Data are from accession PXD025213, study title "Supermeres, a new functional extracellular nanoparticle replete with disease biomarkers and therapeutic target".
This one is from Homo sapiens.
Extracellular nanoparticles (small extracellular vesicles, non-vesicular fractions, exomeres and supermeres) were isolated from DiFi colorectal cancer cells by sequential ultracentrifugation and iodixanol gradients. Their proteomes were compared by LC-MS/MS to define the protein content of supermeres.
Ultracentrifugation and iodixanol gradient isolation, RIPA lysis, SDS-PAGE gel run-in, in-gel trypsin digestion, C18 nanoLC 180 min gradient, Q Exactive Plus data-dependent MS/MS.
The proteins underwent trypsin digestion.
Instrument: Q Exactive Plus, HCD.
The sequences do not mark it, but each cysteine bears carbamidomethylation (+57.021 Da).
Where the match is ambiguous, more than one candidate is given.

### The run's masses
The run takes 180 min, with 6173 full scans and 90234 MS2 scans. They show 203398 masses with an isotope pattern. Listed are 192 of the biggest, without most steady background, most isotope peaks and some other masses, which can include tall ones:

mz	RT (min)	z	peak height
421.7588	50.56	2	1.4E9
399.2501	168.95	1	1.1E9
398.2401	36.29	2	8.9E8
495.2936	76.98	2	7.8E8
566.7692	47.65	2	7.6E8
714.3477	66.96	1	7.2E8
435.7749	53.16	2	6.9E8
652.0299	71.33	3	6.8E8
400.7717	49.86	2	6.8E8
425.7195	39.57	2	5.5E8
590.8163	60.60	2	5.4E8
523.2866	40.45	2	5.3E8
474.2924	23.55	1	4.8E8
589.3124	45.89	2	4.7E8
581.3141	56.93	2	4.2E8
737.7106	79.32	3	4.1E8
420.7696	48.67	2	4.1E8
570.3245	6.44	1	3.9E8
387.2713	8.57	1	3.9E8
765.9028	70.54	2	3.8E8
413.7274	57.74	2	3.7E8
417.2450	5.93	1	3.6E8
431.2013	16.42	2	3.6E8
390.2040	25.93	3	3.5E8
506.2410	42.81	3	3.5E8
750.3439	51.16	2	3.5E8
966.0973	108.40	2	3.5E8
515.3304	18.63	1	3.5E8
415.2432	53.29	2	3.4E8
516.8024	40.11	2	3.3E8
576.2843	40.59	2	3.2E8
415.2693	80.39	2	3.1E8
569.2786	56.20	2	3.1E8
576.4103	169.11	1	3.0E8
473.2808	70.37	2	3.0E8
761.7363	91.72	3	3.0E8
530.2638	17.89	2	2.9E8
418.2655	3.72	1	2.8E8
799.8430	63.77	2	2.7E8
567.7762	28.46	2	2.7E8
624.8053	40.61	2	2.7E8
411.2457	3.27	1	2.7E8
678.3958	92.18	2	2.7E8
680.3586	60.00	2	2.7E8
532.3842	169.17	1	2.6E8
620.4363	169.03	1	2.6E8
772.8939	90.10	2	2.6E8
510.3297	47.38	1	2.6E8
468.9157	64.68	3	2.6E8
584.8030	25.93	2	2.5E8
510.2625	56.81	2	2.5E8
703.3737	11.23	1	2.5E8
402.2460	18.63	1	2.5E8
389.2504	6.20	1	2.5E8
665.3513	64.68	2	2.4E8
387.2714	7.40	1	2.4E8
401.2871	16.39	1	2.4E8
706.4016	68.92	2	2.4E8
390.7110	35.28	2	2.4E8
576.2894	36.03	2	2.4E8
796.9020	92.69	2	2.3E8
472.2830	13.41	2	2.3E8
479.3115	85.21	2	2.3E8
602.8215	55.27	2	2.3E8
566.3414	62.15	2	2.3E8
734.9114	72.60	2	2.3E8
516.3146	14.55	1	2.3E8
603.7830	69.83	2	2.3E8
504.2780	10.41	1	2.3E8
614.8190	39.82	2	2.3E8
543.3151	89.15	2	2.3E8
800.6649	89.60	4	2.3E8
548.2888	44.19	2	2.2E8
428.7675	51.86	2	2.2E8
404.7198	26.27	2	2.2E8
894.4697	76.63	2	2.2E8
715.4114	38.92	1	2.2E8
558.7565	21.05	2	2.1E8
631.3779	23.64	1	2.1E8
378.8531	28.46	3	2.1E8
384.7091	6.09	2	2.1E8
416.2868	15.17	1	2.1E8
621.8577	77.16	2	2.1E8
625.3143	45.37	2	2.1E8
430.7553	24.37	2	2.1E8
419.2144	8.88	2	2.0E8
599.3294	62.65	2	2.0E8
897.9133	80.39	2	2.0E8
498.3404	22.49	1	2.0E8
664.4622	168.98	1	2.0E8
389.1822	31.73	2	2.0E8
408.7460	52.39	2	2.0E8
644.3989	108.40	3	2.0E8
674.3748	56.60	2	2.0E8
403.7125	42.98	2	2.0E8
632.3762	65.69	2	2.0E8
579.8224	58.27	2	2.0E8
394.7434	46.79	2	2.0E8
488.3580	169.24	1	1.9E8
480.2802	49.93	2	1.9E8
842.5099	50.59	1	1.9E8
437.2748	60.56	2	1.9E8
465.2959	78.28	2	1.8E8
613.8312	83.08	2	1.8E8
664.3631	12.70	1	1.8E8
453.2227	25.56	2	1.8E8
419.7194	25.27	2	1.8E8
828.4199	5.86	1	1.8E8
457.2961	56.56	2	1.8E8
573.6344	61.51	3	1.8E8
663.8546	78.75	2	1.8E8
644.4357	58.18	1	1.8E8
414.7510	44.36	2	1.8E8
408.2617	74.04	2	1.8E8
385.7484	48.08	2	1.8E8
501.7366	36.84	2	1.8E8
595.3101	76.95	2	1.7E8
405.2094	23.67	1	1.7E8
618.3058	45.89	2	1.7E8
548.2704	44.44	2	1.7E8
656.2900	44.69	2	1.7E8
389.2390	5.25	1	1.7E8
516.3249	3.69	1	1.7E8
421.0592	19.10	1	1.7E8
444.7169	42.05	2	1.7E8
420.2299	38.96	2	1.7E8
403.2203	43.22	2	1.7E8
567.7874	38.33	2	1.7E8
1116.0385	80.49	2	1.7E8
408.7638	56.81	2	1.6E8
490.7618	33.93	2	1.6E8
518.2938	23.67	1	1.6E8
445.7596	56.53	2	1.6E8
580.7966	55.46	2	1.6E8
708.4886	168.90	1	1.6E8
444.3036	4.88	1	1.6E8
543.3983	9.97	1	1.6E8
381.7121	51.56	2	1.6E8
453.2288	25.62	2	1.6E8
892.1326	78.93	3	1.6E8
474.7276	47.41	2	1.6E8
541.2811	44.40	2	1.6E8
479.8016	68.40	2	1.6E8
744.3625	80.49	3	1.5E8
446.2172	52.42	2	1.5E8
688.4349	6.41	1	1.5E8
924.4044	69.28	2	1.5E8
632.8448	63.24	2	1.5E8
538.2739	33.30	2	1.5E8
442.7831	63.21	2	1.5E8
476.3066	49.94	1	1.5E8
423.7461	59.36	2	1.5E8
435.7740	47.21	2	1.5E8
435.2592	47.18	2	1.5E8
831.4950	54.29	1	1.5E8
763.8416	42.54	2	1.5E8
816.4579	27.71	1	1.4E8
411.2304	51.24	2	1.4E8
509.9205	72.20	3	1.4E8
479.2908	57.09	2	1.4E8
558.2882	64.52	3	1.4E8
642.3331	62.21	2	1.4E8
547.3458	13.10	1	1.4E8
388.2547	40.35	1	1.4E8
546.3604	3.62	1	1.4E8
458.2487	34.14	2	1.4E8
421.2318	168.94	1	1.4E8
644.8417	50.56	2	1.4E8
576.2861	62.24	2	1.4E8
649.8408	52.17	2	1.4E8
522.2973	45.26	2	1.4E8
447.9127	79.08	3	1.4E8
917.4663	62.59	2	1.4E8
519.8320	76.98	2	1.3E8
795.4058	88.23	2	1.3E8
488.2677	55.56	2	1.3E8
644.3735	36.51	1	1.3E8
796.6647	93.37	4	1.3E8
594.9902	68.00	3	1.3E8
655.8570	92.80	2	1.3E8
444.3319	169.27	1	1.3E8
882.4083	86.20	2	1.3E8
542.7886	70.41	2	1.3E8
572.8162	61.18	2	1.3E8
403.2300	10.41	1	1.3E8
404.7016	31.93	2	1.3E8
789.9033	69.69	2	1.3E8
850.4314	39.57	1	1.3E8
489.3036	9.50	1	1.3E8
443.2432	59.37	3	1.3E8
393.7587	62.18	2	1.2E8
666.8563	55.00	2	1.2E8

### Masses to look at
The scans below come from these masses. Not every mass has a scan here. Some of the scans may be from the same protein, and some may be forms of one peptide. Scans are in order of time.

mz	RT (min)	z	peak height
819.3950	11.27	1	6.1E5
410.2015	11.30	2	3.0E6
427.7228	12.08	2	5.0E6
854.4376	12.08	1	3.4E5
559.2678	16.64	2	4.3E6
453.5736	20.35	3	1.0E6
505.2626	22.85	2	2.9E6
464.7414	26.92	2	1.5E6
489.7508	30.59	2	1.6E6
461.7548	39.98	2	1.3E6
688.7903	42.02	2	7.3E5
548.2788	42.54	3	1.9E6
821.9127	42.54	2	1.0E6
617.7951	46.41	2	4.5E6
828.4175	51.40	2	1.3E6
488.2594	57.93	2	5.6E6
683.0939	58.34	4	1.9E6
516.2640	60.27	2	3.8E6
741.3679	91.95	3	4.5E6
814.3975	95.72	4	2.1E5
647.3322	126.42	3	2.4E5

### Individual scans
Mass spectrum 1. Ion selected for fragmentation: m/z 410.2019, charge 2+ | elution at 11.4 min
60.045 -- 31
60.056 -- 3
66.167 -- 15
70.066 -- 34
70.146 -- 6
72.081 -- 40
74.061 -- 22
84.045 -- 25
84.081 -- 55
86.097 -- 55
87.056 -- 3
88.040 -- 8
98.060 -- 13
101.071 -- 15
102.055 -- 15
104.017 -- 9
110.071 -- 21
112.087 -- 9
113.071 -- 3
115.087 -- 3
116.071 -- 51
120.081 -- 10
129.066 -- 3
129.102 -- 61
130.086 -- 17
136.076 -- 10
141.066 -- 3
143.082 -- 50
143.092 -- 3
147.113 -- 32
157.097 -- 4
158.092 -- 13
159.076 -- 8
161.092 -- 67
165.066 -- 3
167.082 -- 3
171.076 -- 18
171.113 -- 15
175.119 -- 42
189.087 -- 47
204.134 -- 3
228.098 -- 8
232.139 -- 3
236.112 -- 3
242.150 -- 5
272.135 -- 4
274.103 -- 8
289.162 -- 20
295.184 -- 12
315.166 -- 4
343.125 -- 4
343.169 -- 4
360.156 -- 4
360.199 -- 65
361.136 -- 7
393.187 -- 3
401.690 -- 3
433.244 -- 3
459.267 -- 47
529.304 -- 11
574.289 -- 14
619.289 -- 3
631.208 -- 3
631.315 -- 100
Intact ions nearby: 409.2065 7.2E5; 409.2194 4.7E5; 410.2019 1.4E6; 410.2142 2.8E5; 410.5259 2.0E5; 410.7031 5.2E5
What each peak is: 175.12: y1 | 232.14: y2 | 289.16: y3 | 360.20: y4 | 459.27: y5 | 574.29: y6 | 631.32: y7 | 189.09: b2 | 361.14: b4 | 158.09: y1-NH3 | 272.14: y3-NH3 | 343.17: y4-NH3 | 171.08: b2-H2O | 228.10: b3-H2O | 343.13: b4-H2O | 60.05: a1 | 161.09: a2 | 401.69: prec-NH3^2+ | 101.07: internal-AG-CO | 129.07: internal-AG | 141.07: internal-TG-H2O | 159.08: internal-TG | 171.11: internal-VA | 274.10: internal-TGD | 72.08: Imm-V | 74.06: Imm-T | 88.04: Imm-D | 112.09: Imm-R-NH3
Possible sequences:
- STGDVAGGR: very strong
Protein: Dipeptidyl peptidase 3 (DPP3, Q9NY33)

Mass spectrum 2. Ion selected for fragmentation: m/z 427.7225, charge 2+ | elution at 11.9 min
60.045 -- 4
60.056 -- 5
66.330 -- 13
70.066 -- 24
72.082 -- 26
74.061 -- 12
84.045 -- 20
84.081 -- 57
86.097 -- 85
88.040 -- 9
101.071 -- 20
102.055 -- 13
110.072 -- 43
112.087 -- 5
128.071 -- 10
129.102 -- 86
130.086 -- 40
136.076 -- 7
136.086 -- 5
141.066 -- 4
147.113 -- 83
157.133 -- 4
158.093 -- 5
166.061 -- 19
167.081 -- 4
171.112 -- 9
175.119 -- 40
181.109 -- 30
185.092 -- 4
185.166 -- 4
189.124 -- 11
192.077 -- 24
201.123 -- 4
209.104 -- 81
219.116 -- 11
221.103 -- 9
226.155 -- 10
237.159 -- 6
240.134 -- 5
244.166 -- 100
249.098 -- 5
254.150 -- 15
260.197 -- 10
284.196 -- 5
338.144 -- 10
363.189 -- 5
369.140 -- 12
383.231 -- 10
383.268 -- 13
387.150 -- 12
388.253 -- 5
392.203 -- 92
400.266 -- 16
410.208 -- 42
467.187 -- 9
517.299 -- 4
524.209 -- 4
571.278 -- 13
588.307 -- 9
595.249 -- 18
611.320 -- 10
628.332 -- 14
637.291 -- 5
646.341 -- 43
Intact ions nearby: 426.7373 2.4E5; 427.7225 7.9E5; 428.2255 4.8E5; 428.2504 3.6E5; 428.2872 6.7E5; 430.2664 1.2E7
What each peak is: 147.11: y1 | 260.20: y2 | 388.25: y3 | 517.30: y4 | 646.34: y5 | 392.20: y6^2+ | 209.10: b2 | 338.14: b3 | 467.19: b4 | 595.25: b5 | 129.10: y1-H2O | 130.09: y1-NH3 | 628.33: y5-H2O | 181.11: a2 | 369.14: internal-EEQ-H2O | 387.15: internal-EEQ | 524.21: internal-HEEQ | 84.05: Imm-E-H2O | 84.08: Imm-K-NH3 | 86.10: Imm-L/I | 101.07: Imm-Q | 102.06: Imm-E | 110.07: Imm-H
Possible sequences:
- AHEEQLK: very strong
Protein: Plectin (PLEC, Q15149)

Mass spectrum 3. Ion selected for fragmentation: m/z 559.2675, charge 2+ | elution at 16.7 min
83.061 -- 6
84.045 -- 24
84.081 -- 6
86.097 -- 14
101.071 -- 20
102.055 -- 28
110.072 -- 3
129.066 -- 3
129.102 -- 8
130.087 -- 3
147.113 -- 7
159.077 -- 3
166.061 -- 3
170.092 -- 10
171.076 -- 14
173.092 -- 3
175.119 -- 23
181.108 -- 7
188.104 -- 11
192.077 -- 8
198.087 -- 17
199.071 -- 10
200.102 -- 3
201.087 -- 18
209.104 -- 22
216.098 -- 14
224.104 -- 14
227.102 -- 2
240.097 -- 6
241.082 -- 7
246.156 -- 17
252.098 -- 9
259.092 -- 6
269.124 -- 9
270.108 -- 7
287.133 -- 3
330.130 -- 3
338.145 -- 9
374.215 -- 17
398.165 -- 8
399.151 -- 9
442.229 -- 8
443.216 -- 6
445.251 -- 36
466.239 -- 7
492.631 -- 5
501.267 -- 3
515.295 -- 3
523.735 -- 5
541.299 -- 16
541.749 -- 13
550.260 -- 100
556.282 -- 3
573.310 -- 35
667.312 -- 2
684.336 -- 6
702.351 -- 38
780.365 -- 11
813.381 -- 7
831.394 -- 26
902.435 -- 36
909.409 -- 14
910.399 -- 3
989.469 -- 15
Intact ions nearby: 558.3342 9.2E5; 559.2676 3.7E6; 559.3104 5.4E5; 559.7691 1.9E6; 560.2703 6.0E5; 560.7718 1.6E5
What each peak is: 175.12: y1 | 246.16: y2 | 374.22: y3 | 445.25: y4 | 573.31: y5 | 702.35: y6 | 831.39: y7 | 902.44: y8 | 989.47: y9 | 216.10: b2 | 287.13: b3 | 556.28: y5-NH3 | 684.34: y6-H2O | 813.38: y7-H2O | 198.09: b2-H2O | 199.07: b2-NH3 | 269.12: b3-H2O | 270.11: b3-NH3 | 398.17: b4-H2O | 399.15: b4-NH3 | 101.07: a1 | 188.10: a2 | 550.26: prec-H2O^2+ | 159.08: internal-SA | 173.09: internal-AE-CO | 200.10: internal-QA | 201.09: internal-AE | 241.08: internal-EE-H2O | 259.09: internal-EE | 330.13: internal-AEE | 84.05: Imm-E-H2O | 102.06: Imm-E
Possible sequences:
- QSAEEQAQAR: very strong
Protein: Plectin (PLEC, Q15149)

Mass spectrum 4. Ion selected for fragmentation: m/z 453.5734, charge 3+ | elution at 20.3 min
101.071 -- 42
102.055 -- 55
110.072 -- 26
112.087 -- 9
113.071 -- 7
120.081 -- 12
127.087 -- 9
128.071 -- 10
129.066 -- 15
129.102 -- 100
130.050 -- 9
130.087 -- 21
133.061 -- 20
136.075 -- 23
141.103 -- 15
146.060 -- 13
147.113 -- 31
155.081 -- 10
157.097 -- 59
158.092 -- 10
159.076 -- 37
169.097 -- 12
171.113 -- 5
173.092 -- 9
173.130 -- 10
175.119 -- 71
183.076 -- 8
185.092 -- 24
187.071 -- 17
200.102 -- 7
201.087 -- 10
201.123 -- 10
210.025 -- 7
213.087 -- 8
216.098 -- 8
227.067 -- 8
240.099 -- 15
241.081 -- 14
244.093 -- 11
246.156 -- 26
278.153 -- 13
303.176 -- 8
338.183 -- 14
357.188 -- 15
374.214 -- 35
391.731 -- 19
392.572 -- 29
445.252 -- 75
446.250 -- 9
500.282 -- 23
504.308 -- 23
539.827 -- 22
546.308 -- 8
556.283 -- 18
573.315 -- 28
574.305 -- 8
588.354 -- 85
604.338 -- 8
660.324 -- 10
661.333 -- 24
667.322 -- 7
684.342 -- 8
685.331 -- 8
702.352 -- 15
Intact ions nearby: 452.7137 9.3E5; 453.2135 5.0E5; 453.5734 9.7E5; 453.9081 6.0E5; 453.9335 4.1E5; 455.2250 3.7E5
Compared with scan 3, the neutral mass is about 241.18 Da heavier. Shared peaks include that scan's y1, y2, y3, y4, y5 and y6.
What each peak is: 175.12: y1 | 246.16: y2 | 374.21: y3 | 445.25: y4 | 573.32: y5 | 702.35: y6 | 158.09: y1-NH3 | 357.19: y3-NH3 | 556.28: y5-NH3 | 684.34: y6-H2O | 685.33: y6-NH3 | 101.07: Imm-Q | 102.06: Imm-E | 112.09: Imm-R-NH3
Possible sequences:
- LKQSAEEQAQAR: very strong
Protein: Plectin (PLEC, Q15149)

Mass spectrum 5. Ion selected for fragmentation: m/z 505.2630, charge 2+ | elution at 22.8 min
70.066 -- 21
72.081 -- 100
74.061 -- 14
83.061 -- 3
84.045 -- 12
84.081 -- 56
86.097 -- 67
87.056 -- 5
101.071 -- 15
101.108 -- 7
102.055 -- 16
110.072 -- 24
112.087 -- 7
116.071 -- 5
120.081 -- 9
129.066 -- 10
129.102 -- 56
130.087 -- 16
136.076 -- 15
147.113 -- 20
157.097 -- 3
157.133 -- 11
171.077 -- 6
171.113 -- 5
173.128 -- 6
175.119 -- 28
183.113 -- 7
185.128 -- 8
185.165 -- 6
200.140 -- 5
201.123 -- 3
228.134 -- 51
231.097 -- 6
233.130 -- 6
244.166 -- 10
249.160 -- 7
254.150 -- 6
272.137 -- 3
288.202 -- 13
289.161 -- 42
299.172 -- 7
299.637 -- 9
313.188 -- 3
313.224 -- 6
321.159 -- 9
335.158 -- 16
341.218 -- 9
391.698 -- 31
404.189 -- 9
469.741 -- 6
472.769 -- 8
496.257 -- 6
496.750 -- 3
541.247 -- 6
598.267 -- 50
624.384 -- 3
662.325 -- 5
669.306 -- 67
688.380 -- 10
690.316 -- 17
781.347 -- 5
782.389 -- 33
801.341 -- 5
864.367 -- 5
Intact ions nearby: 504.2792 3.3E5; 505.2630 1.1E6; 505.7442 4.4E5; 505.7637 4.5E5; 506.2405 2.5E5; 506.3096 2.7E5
What each peak is: 175.12: y1 | 289.16: y2 | 404.19: y3 | 541.25: y4 | 598.27: y5 | 299.64: y5^2+ | 669.31: y6 | 335.16: y6^2+ | 782.39: y7 | 391.70: y7^2+ | 469.74: y9^2+ | 129.07: b2 | 228.13: b3 | 341.22: b4 | 272.14: y2-NH3 | 101.07: a2 | 200.14: a3 | 313.22: a4 | 496.26: prec-H2O^2+ | 496.75: prec-NH3^2+ | 129.10: internal-GV-CO | 157.10: internal-GV | 157.13: internal-LA-CO | 185.13: internal-LA | 72.08: Imm-V | 86.10: Imm-L/I | 87.06: Imm-N | 110.07: Imm-H | 112.09: Imm-R-NH3
Possible sequences:
- AGVLAGHDNR: very strong
Protein: Guanine nucleotide-binding protein G(I)/G(S)/G(T) subunit beta-2 (GNB2, P62879) (or a close relative)

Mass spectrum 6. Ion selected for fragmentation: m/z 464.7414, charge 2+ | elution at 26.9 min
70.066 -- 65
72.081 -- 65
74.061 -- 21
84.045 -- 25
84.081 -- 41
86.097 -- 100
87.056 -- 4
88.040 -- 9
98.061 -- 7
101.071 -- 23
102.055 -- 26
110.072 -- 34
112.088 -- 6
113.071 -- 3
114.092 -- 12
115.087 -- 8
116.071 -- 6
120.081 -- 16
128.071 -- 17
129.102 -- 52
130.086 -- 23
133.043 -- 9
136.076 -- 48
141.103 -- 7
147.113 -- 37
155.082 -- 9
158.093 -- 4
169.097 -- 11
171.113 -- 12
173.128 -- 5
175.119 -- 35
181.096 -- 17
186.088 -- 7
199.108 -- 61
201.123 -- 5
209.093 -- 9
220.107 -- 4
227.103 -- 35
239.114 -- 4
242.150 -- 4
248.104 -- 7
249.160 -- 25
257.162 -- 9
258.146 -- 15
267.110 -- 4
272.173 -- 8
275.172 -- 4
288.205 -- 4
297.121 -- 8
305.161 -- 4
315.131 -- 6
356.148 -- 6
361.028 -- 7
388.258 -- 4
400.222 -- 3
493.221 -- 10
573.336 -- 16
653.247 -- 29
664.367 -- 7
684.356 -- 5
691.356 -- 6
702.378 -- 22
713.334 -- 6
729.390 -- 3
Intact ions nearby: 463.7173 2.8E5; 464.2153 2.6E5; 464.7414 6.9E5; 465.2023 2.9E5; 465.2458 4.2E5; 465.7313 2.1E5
What each peak is: 147.11: y1 | 275.17: y2 | 388.26: y3 | 573.34: y5 | 702.38: y6 | 227.10: b2 | 356.15: b3 | 129.10: y1-H2O | 130.09: y1-NH3 | 257.16: y2-H2O | 258.15: y2-NH3 | 209.09: b2-H2O | 128.07: a1 | 199.11: a2 | 297.12: internal-EGQ-H2O | 315.13: internal-EGQ | 84.05: Imm-E-H2O | 84.08: Imm-K-NH3 | 86.10: Imm-L/I | 101.07: Imm-Q | 102.06: Imm-E
Possible sequences:
- [Delta:H(2)C(2)]-EAEGQLQK: moderate
Protein: Plectin (PLEC, Q15149), if the peptide is right

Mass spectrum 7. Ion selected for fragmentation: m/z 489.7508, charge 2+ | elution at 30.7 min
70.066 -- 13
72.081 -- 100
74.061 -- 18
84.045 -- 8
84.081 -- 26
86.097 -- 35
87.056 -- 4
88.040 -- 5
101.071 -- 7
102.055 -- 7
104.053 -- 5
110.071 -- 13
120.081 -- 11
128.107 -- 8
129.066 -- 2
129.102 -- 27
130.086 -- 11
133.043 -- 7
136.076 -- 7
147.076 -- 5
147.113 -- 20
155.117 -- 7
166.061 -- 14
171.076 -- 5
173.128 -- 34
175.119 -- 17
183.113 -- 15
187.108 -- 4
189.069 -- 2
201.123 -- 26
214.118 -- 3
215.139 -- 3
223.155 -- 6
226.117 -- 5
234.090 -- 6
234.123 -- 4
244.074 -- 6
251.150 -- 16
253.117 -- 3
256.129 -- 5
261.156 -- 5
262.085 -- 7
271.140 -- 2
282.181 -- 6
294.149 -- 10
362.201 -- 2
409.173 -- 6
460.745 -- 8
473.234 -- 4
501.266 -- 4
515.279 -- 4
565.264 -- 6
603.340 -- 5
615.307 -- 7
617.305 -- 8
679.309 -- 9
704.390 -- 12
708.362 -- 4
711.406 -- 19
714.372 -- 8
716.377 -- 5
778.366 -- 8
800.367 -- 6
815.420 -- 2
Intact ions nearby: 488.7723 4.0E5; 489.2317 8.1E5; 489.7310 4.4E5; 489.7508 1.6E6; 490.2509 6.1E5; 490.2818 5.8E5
What each peak is: 147.11: y1 | 294.15: y2 | 409.17: y3 | 565.26: y5 | 679.31: y6 | 778.37: y7 | 201.12: b2 | 129.10: y1-H2O | 130.09: y1-NH3 | 501.27: y5-CH4SO | 615.31: y6-CH4SO | 714.37: y7-CH4SO | 815.42: y8-CH4SO | 183.11: b2-H2O | 282.18: b3-H2O | 173.13: a2 | 271.14: internal-VNG | 72.08: Imm-V | 74.06: Imm-T | 84.08: Imm-K-NH3 | 87.06: Imm-N | 88.04: Imm-D | 104.05: Imm-M
Possible sequences:
- VTVNGVDM[Oxidation]K: very strong
Protein: IgGFc-binding protein (FCGBP, Q9Y6R7)

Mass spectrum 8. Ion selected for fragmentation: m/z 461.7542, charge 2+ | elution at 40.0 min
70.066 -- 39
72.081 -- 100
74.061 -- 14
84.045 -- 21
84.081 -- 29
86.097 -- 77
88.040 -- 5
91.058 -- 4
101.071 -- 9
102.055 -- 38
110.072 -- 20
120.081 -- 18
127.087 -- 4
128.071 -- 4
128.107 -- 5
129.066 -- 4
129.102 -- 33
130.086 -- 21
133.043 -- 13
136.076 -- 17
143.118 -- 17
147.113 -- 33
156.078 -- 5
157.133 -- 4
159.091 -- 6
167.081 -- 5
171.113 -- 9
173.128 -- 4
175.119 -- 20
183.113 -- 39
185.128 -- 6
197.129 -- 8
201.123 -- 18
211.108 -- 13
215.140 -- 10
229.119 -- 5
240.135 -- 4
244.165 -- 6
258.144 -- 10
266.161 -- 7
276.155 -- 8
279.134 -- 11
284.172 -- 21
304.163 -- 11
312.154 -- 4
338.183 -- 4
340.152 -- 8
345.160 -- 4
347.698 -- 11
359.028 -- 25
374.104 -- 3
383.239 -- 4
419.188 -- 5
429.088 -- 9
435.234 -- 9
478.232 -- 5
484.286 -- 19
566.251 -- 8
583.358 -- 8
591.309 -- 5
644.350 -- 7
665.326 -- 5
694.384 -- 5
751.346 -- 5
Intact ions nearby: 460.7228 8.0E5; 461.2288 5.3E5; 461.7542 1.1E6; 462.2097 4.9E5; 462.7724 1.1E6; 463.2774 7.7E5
What each peak is: 147.11: y1 | 284.17: y2 | 383.24: y3 | 484.29: y4 | 583.36: y5 | 211.11: b2 | 340.15: b3 | 129.10: y1-H2O | 130.09: y1-NH3 | 266.16: y2-H2O | 694.38: y6-H2O | 347.70: y6-H2O^2+ | 84.05: a1 | 183.11: a2 | 312.15: a3 | 338.18: internal-TVH | 72.08: Imm-V | 74.06: Imm-T | 84.08: Imm-K-NH3 | 101.07: Imm-Q | 102.06: Imm-E | 110.07: Imm-H
Possible sequences:
- [Gln->pyro-Glu]-QVEVTVHK: very strong
Protein: Plectin (PLEC, Q15149)

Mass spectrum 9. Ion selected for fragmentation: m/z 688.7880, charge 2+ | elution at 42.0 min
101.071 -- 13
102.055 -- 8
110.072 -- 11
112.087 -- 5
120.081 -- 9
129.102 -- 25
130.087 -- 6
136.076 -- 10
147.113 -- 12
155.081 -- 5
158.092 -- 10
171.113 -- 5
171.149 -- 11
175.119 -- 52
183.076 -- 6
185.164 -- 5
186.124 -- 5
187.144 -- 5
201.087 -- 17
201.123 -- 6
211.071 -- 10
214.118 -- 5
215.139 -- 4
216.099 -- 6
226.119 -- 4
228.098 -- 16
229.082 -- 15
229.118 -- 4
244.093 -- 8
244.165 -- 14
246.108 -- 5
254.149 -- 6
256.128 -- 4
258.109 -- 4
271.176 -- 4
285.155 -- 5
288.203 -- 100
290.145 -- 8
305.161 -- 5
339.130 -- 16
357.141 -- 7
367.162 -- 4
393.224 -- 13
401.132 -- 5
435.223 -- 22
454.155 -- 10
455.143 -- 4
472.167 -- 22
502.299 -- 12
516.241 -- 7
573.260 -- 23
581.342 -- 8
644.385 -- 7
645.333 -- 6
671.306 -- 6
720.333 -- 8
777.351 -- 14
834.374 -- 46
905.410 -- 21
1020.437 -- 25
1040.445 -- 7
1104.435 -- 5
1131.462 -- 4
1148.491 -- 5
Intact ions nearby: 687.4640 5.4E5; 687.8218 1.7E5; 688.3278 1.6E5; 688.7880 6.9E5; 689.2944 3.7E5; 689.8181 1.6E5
What each peak is: 175.12: y1 | 290.15: y2 | 516.24: y4 | 573.26: y5 | 720.33: y6 | 777.35: y7 | 834.37: y8 | 905.41: y9 | 1020.44: y10 | 1148.49: y11 | 229.08: b2 | 357.14: b3 | 472.17: b4 | 158.09: y1-NH3 | 1131.46: y11-NH3 | 211.07: b2-H2O | 339.13: b3-H2O | 454.16: b4-H2O | 455.14: b4-NH3 | 201.09: a2 | 155.08: internal-GP | 216.10: internal-SQ | 244.09: internal-QD | 101.07: Imm-Q | 102.06: Imm-E | 112.09: Imm-R-NH3 | 120.08: Imm-F
Possible sequences:
- [Delta:H(2)C(2)]-DSQDAGGFGPEDR: moderate
Protein: Plectin (PLEC, Q15149), if the peptide is right

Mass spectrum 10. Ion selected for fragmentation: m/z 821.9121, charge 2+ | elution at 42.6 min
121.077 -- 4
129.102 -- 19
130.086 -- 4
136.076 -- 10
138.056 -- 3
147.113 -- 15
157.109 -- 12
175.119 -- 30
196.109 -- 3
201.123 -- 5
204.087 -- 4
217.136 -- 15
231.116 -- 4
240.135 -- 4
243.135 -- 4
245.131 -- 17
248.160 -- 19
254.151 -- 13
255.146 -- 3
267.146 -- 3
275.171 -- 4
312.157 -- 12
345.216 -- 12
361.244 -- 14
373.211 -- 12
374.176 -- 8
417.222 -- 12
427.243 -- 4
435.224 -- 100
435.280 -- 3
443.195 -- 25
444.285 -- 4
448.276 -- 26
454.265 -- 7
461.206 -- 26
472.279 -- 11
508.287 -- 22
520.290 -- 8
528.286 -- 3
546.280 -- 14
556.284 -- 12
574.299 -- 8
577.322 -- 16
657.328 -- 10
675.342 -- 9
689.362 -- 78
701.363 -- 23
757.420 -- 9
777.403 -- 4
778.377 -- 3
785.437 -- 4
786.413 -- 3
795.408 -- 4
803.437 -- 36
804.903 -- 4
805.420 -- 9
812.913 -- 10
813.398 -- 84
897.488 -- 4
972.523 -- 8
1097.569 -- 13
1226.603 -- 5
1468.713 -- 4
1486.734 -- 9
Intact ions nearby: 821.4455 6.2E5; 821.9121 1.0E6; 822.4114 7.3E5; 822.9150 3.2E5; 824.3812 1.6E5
What each peak is: 175.12: y1 | 417.22: y3 | 972.52: y8 | 1486.73: y12 | 897.49: b7 | 1097.57: b9 | 1226.60: b10 | 1468.71: b12 | 157.11: y1-H2O | 812.91: prec-H2O^2+ | 813.40: prec-NH3^2+
Possible sequences:
- RQQEELLAEENQR: very strong
Protein: Plectin (PLEC, Q15149)

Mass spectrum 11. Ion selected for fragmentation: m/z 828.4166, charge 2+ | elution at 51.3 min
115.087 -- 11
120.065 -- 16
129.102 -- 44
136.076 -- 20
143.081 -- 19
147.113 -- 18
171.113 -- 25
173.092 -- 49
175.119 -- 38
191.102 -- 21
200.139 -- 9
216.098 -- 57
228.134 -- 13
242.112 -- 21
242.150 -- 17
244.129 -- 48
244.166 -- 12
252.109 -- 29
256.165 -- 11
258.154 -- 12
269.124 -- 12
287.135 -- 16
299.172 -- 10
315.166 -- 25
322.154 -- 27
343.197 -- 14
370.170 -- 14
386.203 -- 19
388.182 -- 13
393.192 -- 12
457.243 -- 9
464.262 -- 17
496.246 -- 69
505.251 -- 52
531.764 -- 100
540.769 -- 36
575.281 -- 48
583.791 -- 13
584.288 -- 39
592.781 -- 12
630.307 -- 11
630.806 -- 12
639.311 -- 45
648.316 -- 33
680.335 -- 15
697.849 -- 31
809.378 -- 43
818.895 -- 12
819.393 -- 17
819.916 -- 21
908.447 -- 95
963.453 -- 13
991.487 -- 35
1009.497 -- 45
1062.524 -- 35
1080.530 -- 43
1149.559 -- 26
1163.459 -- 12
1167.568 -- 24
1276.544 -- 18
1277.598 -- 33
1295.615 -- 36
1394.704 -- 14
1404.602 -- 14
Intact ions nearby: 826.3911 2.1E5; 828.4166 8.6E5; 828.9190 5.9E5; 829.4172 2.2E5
What each peak is: 120.07: y1 | 191.10: y2 | 143.08: b2 | 256.17: b3 | 464.26: b5 | 680.34: b7 | 809.38: b8 | 908.45: b9 | 1009.50: b10 | 505.25: b10^2+ | 1080.53: b11 | 540.77: b11^2+ | 1167.57: b12 | 584.29: b12^2+ | 1295.62: b13 | 648.32: b13^2+ | 1394.70: b14 | 697.85: b14^2+ | 173.09: y2-H2O | 244.13: y3-H2O | 343.20: y4-H2O | 630.31: y7-NH3 | 991.49: b10-H2O | 496.25: b10-H2O^2+ | 1062.52: b11-H2O | 531.76: b11-H2O^2+ | 1149.56: b12-H2O | 575.28: b12-H2O^2+ | 1277.60: b13-H2O | 639.31: b13-H2O^2+ | 115.09: a2 | 171.11: internal-VA | 200.14: internal-QV-CO | 216.10: internal-SQ | 228.13: internal-QV | 242.15: internal-VAA | 269.12: internal-ASQ-H2O | 287.14: internal-ASQ | 299.17: internal-QVA | 315.17: internal-SQV | 386.20: internal-ASQV | 388.18: internal-TASQ
Possible sequences:
- AALAHSEEVTASQVAAT: very strong
Protein: Plectin (PLEC, Q15149)

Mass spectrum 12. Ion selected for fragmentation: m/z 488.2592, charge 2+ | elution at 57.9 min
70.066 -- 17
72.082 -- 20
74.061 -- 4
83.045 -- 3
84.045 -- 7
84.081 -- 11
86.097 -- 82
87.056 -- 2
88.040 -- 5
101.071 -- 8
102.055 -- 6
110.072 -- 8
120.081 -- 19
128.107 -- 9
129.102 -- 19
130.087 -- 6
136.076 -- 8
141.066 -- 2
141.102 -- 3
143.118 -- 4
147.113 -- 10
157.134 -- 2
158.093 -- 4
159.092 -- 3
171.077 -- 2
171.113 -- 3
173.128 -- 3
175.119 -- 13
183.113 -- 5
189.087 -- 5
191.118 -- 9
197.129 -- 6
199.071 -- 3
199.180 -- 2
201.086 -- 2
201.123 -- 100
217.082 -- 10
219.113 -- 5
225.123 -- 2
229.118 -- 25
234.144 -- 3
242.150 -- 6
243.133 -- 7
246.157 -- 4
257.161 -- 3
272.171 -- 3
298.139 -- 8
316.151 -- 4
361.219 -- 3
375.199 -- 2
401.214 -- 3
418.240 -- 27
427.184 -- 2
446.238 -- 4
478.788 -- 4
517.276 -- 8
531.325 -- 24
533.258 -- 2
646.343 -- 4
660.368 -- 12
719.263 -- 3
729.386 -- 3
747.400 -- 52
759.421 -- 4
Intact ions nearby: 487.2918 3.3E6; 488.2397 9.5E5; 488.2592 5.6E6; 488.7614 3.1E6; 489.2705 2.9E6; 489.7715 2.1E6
What each peak is: 175.12: y1 | 361.22: y3 | 418.24: y4 | 531.33: y5 | 660.37: y6 | 747.40: y7 | 229.12: b2 | 316.15: b3 | 158.09: y1-NH3 | 257.16: y2-NH3 | 401.21: y4-NH3 | 729.39: y7-H2O | 298.14: b3-H2O | 427.18: b4-H2O | 88.04: a1 | 201.12: a2 | 143.12: internal-LG-CO | 171.11: internal-LG | 189.09: internal-SE-CO | 199.07: internal-SE-H2O | 217.08: internal-SE | 225.12: internal-EL-H2O | 243.13: internal-EL | 72.08: Imm-V | 84.05: Imm-E-H2O | 86.10: Imm-L/I | 102.06: Imm-E
Possible sequences:
- DLSELGSVR: very strong
Protein: Plectin (PLEC, Q15149)

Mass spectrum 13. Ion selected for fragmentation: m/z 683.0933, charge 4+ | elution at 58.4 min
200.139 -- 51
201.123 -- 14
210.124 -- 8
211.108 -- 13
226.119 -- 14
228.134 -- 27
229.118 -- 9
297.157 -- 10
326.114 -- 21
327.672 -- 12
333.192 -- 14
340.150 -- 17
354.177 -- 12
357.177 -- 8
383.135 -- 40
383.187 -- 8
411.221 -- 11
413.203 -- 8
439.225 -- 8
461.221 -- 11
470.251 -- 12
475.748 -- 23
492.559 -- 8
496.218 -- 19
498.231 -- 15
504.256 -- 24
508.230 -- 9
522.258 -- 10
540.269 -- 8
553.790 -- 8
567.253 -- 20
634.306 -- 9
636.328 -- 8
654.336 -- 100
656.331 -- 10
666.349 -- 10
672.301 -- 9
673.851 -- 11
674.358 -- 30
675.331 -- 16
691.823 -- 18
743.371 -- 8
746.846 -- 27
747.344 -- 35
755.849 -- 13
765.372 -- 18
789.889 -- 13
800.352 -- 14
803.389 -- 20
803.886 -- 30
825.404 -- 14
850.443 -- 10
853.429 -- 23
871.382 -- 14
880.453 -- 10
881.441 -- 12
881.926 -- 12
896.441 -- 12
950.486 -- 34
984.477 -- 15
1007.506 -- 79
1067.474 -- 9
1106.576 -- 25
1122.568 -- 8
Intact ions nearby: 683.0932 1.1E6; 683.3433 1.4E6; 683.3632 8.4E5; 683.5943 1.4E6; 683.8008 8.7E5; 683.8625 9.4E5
What each peak is: 333.19: y2 | 470.25: y3 | 654.34: y5 | 327.67: y5^2+ | 853.43: y7 | 950.49: y8 | 475.75: y8^2+ | 1007.51: y9 | 504.26: y9^2+ | 1106.58: y10 | 553.79: y10^2+ | 674.36: y12^2+ | 228.13: b2 | 357.18: b3 | 691.82: b12^2+ | 755.85: b13^2+ | 636.33: y5-H2O | 765.37: y6-NH3 | 383.19: y6-NH3^2+ | 210.12: b2-H2O | 211.11: b2-NH3 | 340.15: b3-NH3 | 540.27: b5-NH3 | 746.85: b13-H2O^2+ | 747.34: b13-NH3^2+ | 803.39: b14-H2O^2+ | 803.89: b14-NH3^2+ | 881.44: b16-H2O^2+ | 881.93: b16-NH3^2+ | 200.14: a2 | 201.12: internal-VT | 226.12: internal-QP | 229.12: internal-VE | 297.16: internal-PAQ | 354.18: internal-GPAQ | 508.23: internal-PSHW
Possible sequences:
- QVEVTVHKGDECQLVGPAQPSHWK: strong
Protein: Plectin (PLEC, Q15149)

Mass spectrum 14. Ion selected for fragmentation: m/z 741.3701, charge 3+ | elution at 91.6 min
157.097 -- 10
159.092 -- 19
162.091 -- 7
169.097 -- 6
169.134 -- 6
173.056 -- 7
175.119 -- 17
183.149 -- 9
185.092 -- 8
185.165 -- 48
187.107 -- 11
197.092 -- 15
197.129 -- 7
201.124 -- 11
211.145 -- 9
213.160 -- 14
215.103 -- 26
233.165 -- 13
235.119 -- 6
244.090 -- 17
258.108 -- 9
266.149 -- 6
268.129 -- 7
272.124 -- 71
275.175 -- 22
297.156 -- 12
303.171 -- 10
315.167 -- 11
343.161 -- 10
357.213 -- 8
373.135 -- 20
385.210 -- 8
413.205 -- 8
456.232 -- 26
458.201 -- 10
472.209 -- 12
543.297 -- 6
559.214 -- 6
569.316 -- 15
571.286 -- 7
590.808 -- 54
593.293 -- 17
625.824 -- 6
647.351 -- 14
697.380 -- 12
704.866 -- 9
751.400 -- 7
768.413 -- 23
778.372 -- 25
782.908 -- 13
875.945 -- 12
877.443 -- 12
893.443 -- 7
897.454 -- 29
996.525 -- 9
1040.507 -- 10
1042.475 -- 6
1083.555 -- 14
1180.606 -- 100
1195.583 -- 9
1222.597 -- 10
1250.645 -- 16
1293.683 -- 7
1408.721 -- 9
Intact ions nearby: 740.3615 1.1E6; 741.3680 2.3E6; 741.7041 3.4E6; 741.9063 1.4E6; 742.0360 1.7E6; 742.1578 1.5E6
What each peak is: 175.12: y1 | 456.23: y4 | 569.32: y5 | 697.38: y6 | 768.41: y7 | 897.45: y8 | 996.53: y9 | 1083.56: y10 | 1180.61: y11 | 590.81: y11^2+ | 1293.68: y12 | 647.35: y12^2+ | 1408.72: y13 | 704.87: y13^2+ | 782.91: y15^2+ | 875.95: y16^2+ | 215.10: b2 | 272.12: b3 | 343.16: b4 | 472.21: b5 | 1042.48: b10 | 197.09: b2-H2O | 187.11: a2 | 315.17: a4 | 157.10: internal-GV | 173.06: internal-DG | 183.15: internal-LP-CO | 185.09: internal-PS | 211.15: internal-LP | 258.11: internal-GAE | 373.14: internal-DGAE | 385.21: internal-GVDL | 413.21: internal-DLPS | 458.20: internal-WGVD | 159.09: Imm-W
Possible sequences:
- VDGAEWGVDLPSVEAQLGSHR: very strong
Protein: Plectin (PLEC, Q15149)
Likely also present: VLGESPVPHTVLNLKEPLYVGGAPDFSK/4 at m/z 741.66, with 213.16: b2 | 593.29: y5 | 778.37: y8 | 877.44: y9 | 1040.51: y10 | 1250.65: y12

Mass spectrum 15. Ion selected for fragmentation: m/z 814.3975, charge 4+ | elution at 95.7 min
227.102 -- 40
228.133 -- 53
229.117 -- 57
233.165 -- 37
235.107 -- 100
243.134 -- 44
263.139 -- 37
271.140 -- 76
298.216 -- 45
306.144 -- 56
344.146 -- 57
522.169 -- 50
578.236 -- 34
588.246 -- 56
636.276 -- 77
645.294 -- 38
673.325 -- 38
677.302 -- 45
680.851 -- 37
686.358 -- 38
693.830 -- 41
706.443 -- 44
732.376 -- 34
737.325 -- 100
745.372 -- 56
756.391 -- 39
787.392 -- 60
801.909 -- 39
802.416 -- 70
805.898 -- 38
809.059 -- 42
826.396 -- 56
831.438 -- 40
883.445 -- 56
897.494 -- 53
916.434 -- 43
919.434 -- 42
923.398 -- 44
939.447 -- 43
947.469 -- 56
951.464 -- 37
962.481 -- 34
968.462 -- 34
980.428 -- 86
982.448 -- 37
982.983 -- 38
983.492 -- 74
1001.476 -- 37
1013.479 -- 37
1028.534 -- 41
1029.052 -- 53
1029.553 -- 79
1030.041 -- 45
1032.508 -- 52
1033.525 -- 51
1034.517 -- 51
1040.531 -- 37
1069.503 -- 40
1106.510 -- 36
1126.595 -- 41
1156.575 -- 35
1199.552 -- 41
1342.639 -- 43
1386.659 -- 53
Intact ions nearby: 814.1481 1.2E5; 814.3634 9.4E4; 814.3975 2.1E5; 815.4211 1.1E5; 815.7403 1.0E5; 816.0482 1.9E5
What each peak is: 897.49: y8 | 1126.60: y10 | 680.85: y12^2+ | 745.37: y13^2+ | 801.91: y14^2+ | 883.45: y15^2+ | 947.47: y16^2+ | 982.98: y17^2+ | 235.11: b2 | 306.14: b3 | 588.25: b11^2+ | 636.28: b12-NH3^2+ | 802.42: y14^2+ M+1 | 983.49: y17^2+ M+1
Possible sequences:
- AYAANSHQGQM[Oxidation]LAQYIESFTQGSIEAHKR at M+2: moderate
- AYAAN[Deamidated]SHQGQM[Oxidation]LAQYIESFTQGSIEAHKR at M+1: very weak
Protein: Dipeptidyl peptidase 3 (DPP3, Q9NY33)

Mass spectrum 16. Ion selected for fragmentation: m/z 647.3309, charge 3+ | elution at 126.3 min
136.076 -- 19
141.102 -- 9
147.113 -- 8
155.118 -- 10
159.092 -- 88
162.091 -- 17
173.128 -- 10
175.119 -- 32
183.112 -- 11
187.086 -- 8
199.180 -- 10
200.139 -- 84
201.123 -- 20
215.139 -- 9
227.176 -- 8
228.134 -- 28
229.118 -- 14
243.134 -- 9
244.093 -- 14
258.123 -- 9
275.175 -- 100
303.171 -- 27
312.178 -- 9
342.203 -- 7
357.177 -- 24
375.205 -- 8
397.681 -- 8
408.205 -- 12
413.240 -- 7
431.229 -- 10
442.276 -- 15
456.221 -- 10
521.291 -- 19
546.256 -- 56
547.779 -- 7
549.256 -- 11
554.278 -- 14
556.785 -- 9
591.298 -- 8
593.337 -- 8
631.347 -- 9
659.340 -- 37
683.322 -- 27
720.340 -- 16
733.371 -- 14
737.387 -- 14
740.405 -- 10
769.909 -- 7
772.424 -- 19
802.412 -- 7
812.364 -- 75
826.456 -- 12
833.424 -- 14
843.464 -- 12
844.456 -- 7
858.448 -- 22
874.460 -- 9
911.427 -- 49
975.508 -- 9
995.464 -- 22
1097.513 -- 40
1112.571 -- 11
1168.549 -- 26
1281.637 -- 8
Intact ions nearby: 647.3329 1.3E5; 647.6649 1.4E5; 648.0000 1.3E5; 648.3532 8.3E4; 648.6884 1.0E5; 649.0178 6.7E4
What each peak is: 175.12: y1 | 312.18: y2 | 554.28: y4 | 683.32: y5 | 812.36: y6 | 911.43: y7 | 456.22: y7^2+ | 1097.51: y8 | 549.26: y8^2+ | 1168.55: y9 | 1281.64: y10 | 303.17: b2 | 431.23: b3 | 546.26: b4 | 659.34: b5 | 772.42: b6 | 843.46: b7 | 397.68: y6-H2O^2+ | 162.09: a1 | 275.18: a2 | 631.35: a5 | 199.18: internal-LL-CO | 201.12: internal-DL-CO | 227.18: internal-LL | 229.12: internal-DL | 244.09: internal-QD | 258.12: internal-AW | 342.20: internal-DLL | 357.18: internal-LQD | 413.24: internal-DLLA | 136.08: Imm-Y | 159.09: Imm-W
Possible sequences:
- [Delta:H(2)C(2)]-YLQDLLAWVEENQHR: strong
Protein: Plectin (PLEC, Q15149)

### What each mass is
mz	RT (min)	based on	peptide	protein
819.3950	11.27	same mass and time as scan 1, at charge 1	STGDVAGGR	DPP3
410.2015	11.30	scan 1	STGDVAGGR	DPP3
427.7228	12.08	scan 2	AHEEQLK	PLEC
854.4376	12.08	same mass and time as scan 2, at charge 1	AHEEQLK	PLEC
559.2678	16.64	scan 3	QSAEEQAQAR	PLEC
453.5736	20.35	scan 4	LKQSAEEQAQAR	PLEC
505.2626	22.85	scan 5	AGVLAGHDNR	GNB2 (or a close relative)
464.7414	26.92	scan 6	[Delta:H(2)C(2)]-EAEGQLQK (uncertain)	PLEC, if the peptide is right
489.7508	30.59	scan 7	VTVNGVDM[Oxidation]K	FCGBP
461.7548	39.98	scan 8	[Gln->pyro-Glu]-QVEVTVHK	PLEC
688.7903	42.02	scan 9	[Delta:H(2)C(2)]-DSQDAGGFGPEDR (uncertain)	PLEC, if the peptide is right
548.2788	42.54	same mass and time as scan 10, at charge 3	RQQEELLAEENQR	PLEC
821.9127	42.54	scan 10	RQQEELLAEENQR	PLEC
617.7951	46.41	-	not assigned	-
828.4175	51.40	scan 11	AALAHSEEVTASQVAAT	PLEC
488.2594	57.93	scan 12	DLSELGSVR	PLEC
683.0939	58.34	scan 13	QVEVTVHKGDECQLVGPAQPSHWK	PLEC
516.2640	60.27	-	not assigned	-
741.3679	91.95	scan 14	VDGAEWGVDLPSVEAQLGSHR	PLEC
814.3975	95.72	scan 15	AYAANSHQGQM[Oxidation]LAQYIESFTQGSIEAHKR at M+2 (uncertain)	DPP3
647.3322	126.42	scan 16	[Delta:H(2)C(2)]-YLQDLLAWVEENQHR	PLEC

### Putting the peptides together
- Scans 1 and 15: 2 peptides of Dipeptidyl peptidase 3 (DPP3, Q9NY33). These scans cover residues 267-295 and 630-638 of its 737 residues.
- Scans 2, 3, 4, 8, 10, 11, 12, 13, 14 and 16: 10 peptides of Plectin (PLEC, Q15149). These scans cover residues 661-696, 954-977, 1244-1250, 2254-2265, 2718-2730, 2744-2760 and 3477-3485 of its 4684 residues. Scans 6 and 9 may belong here too.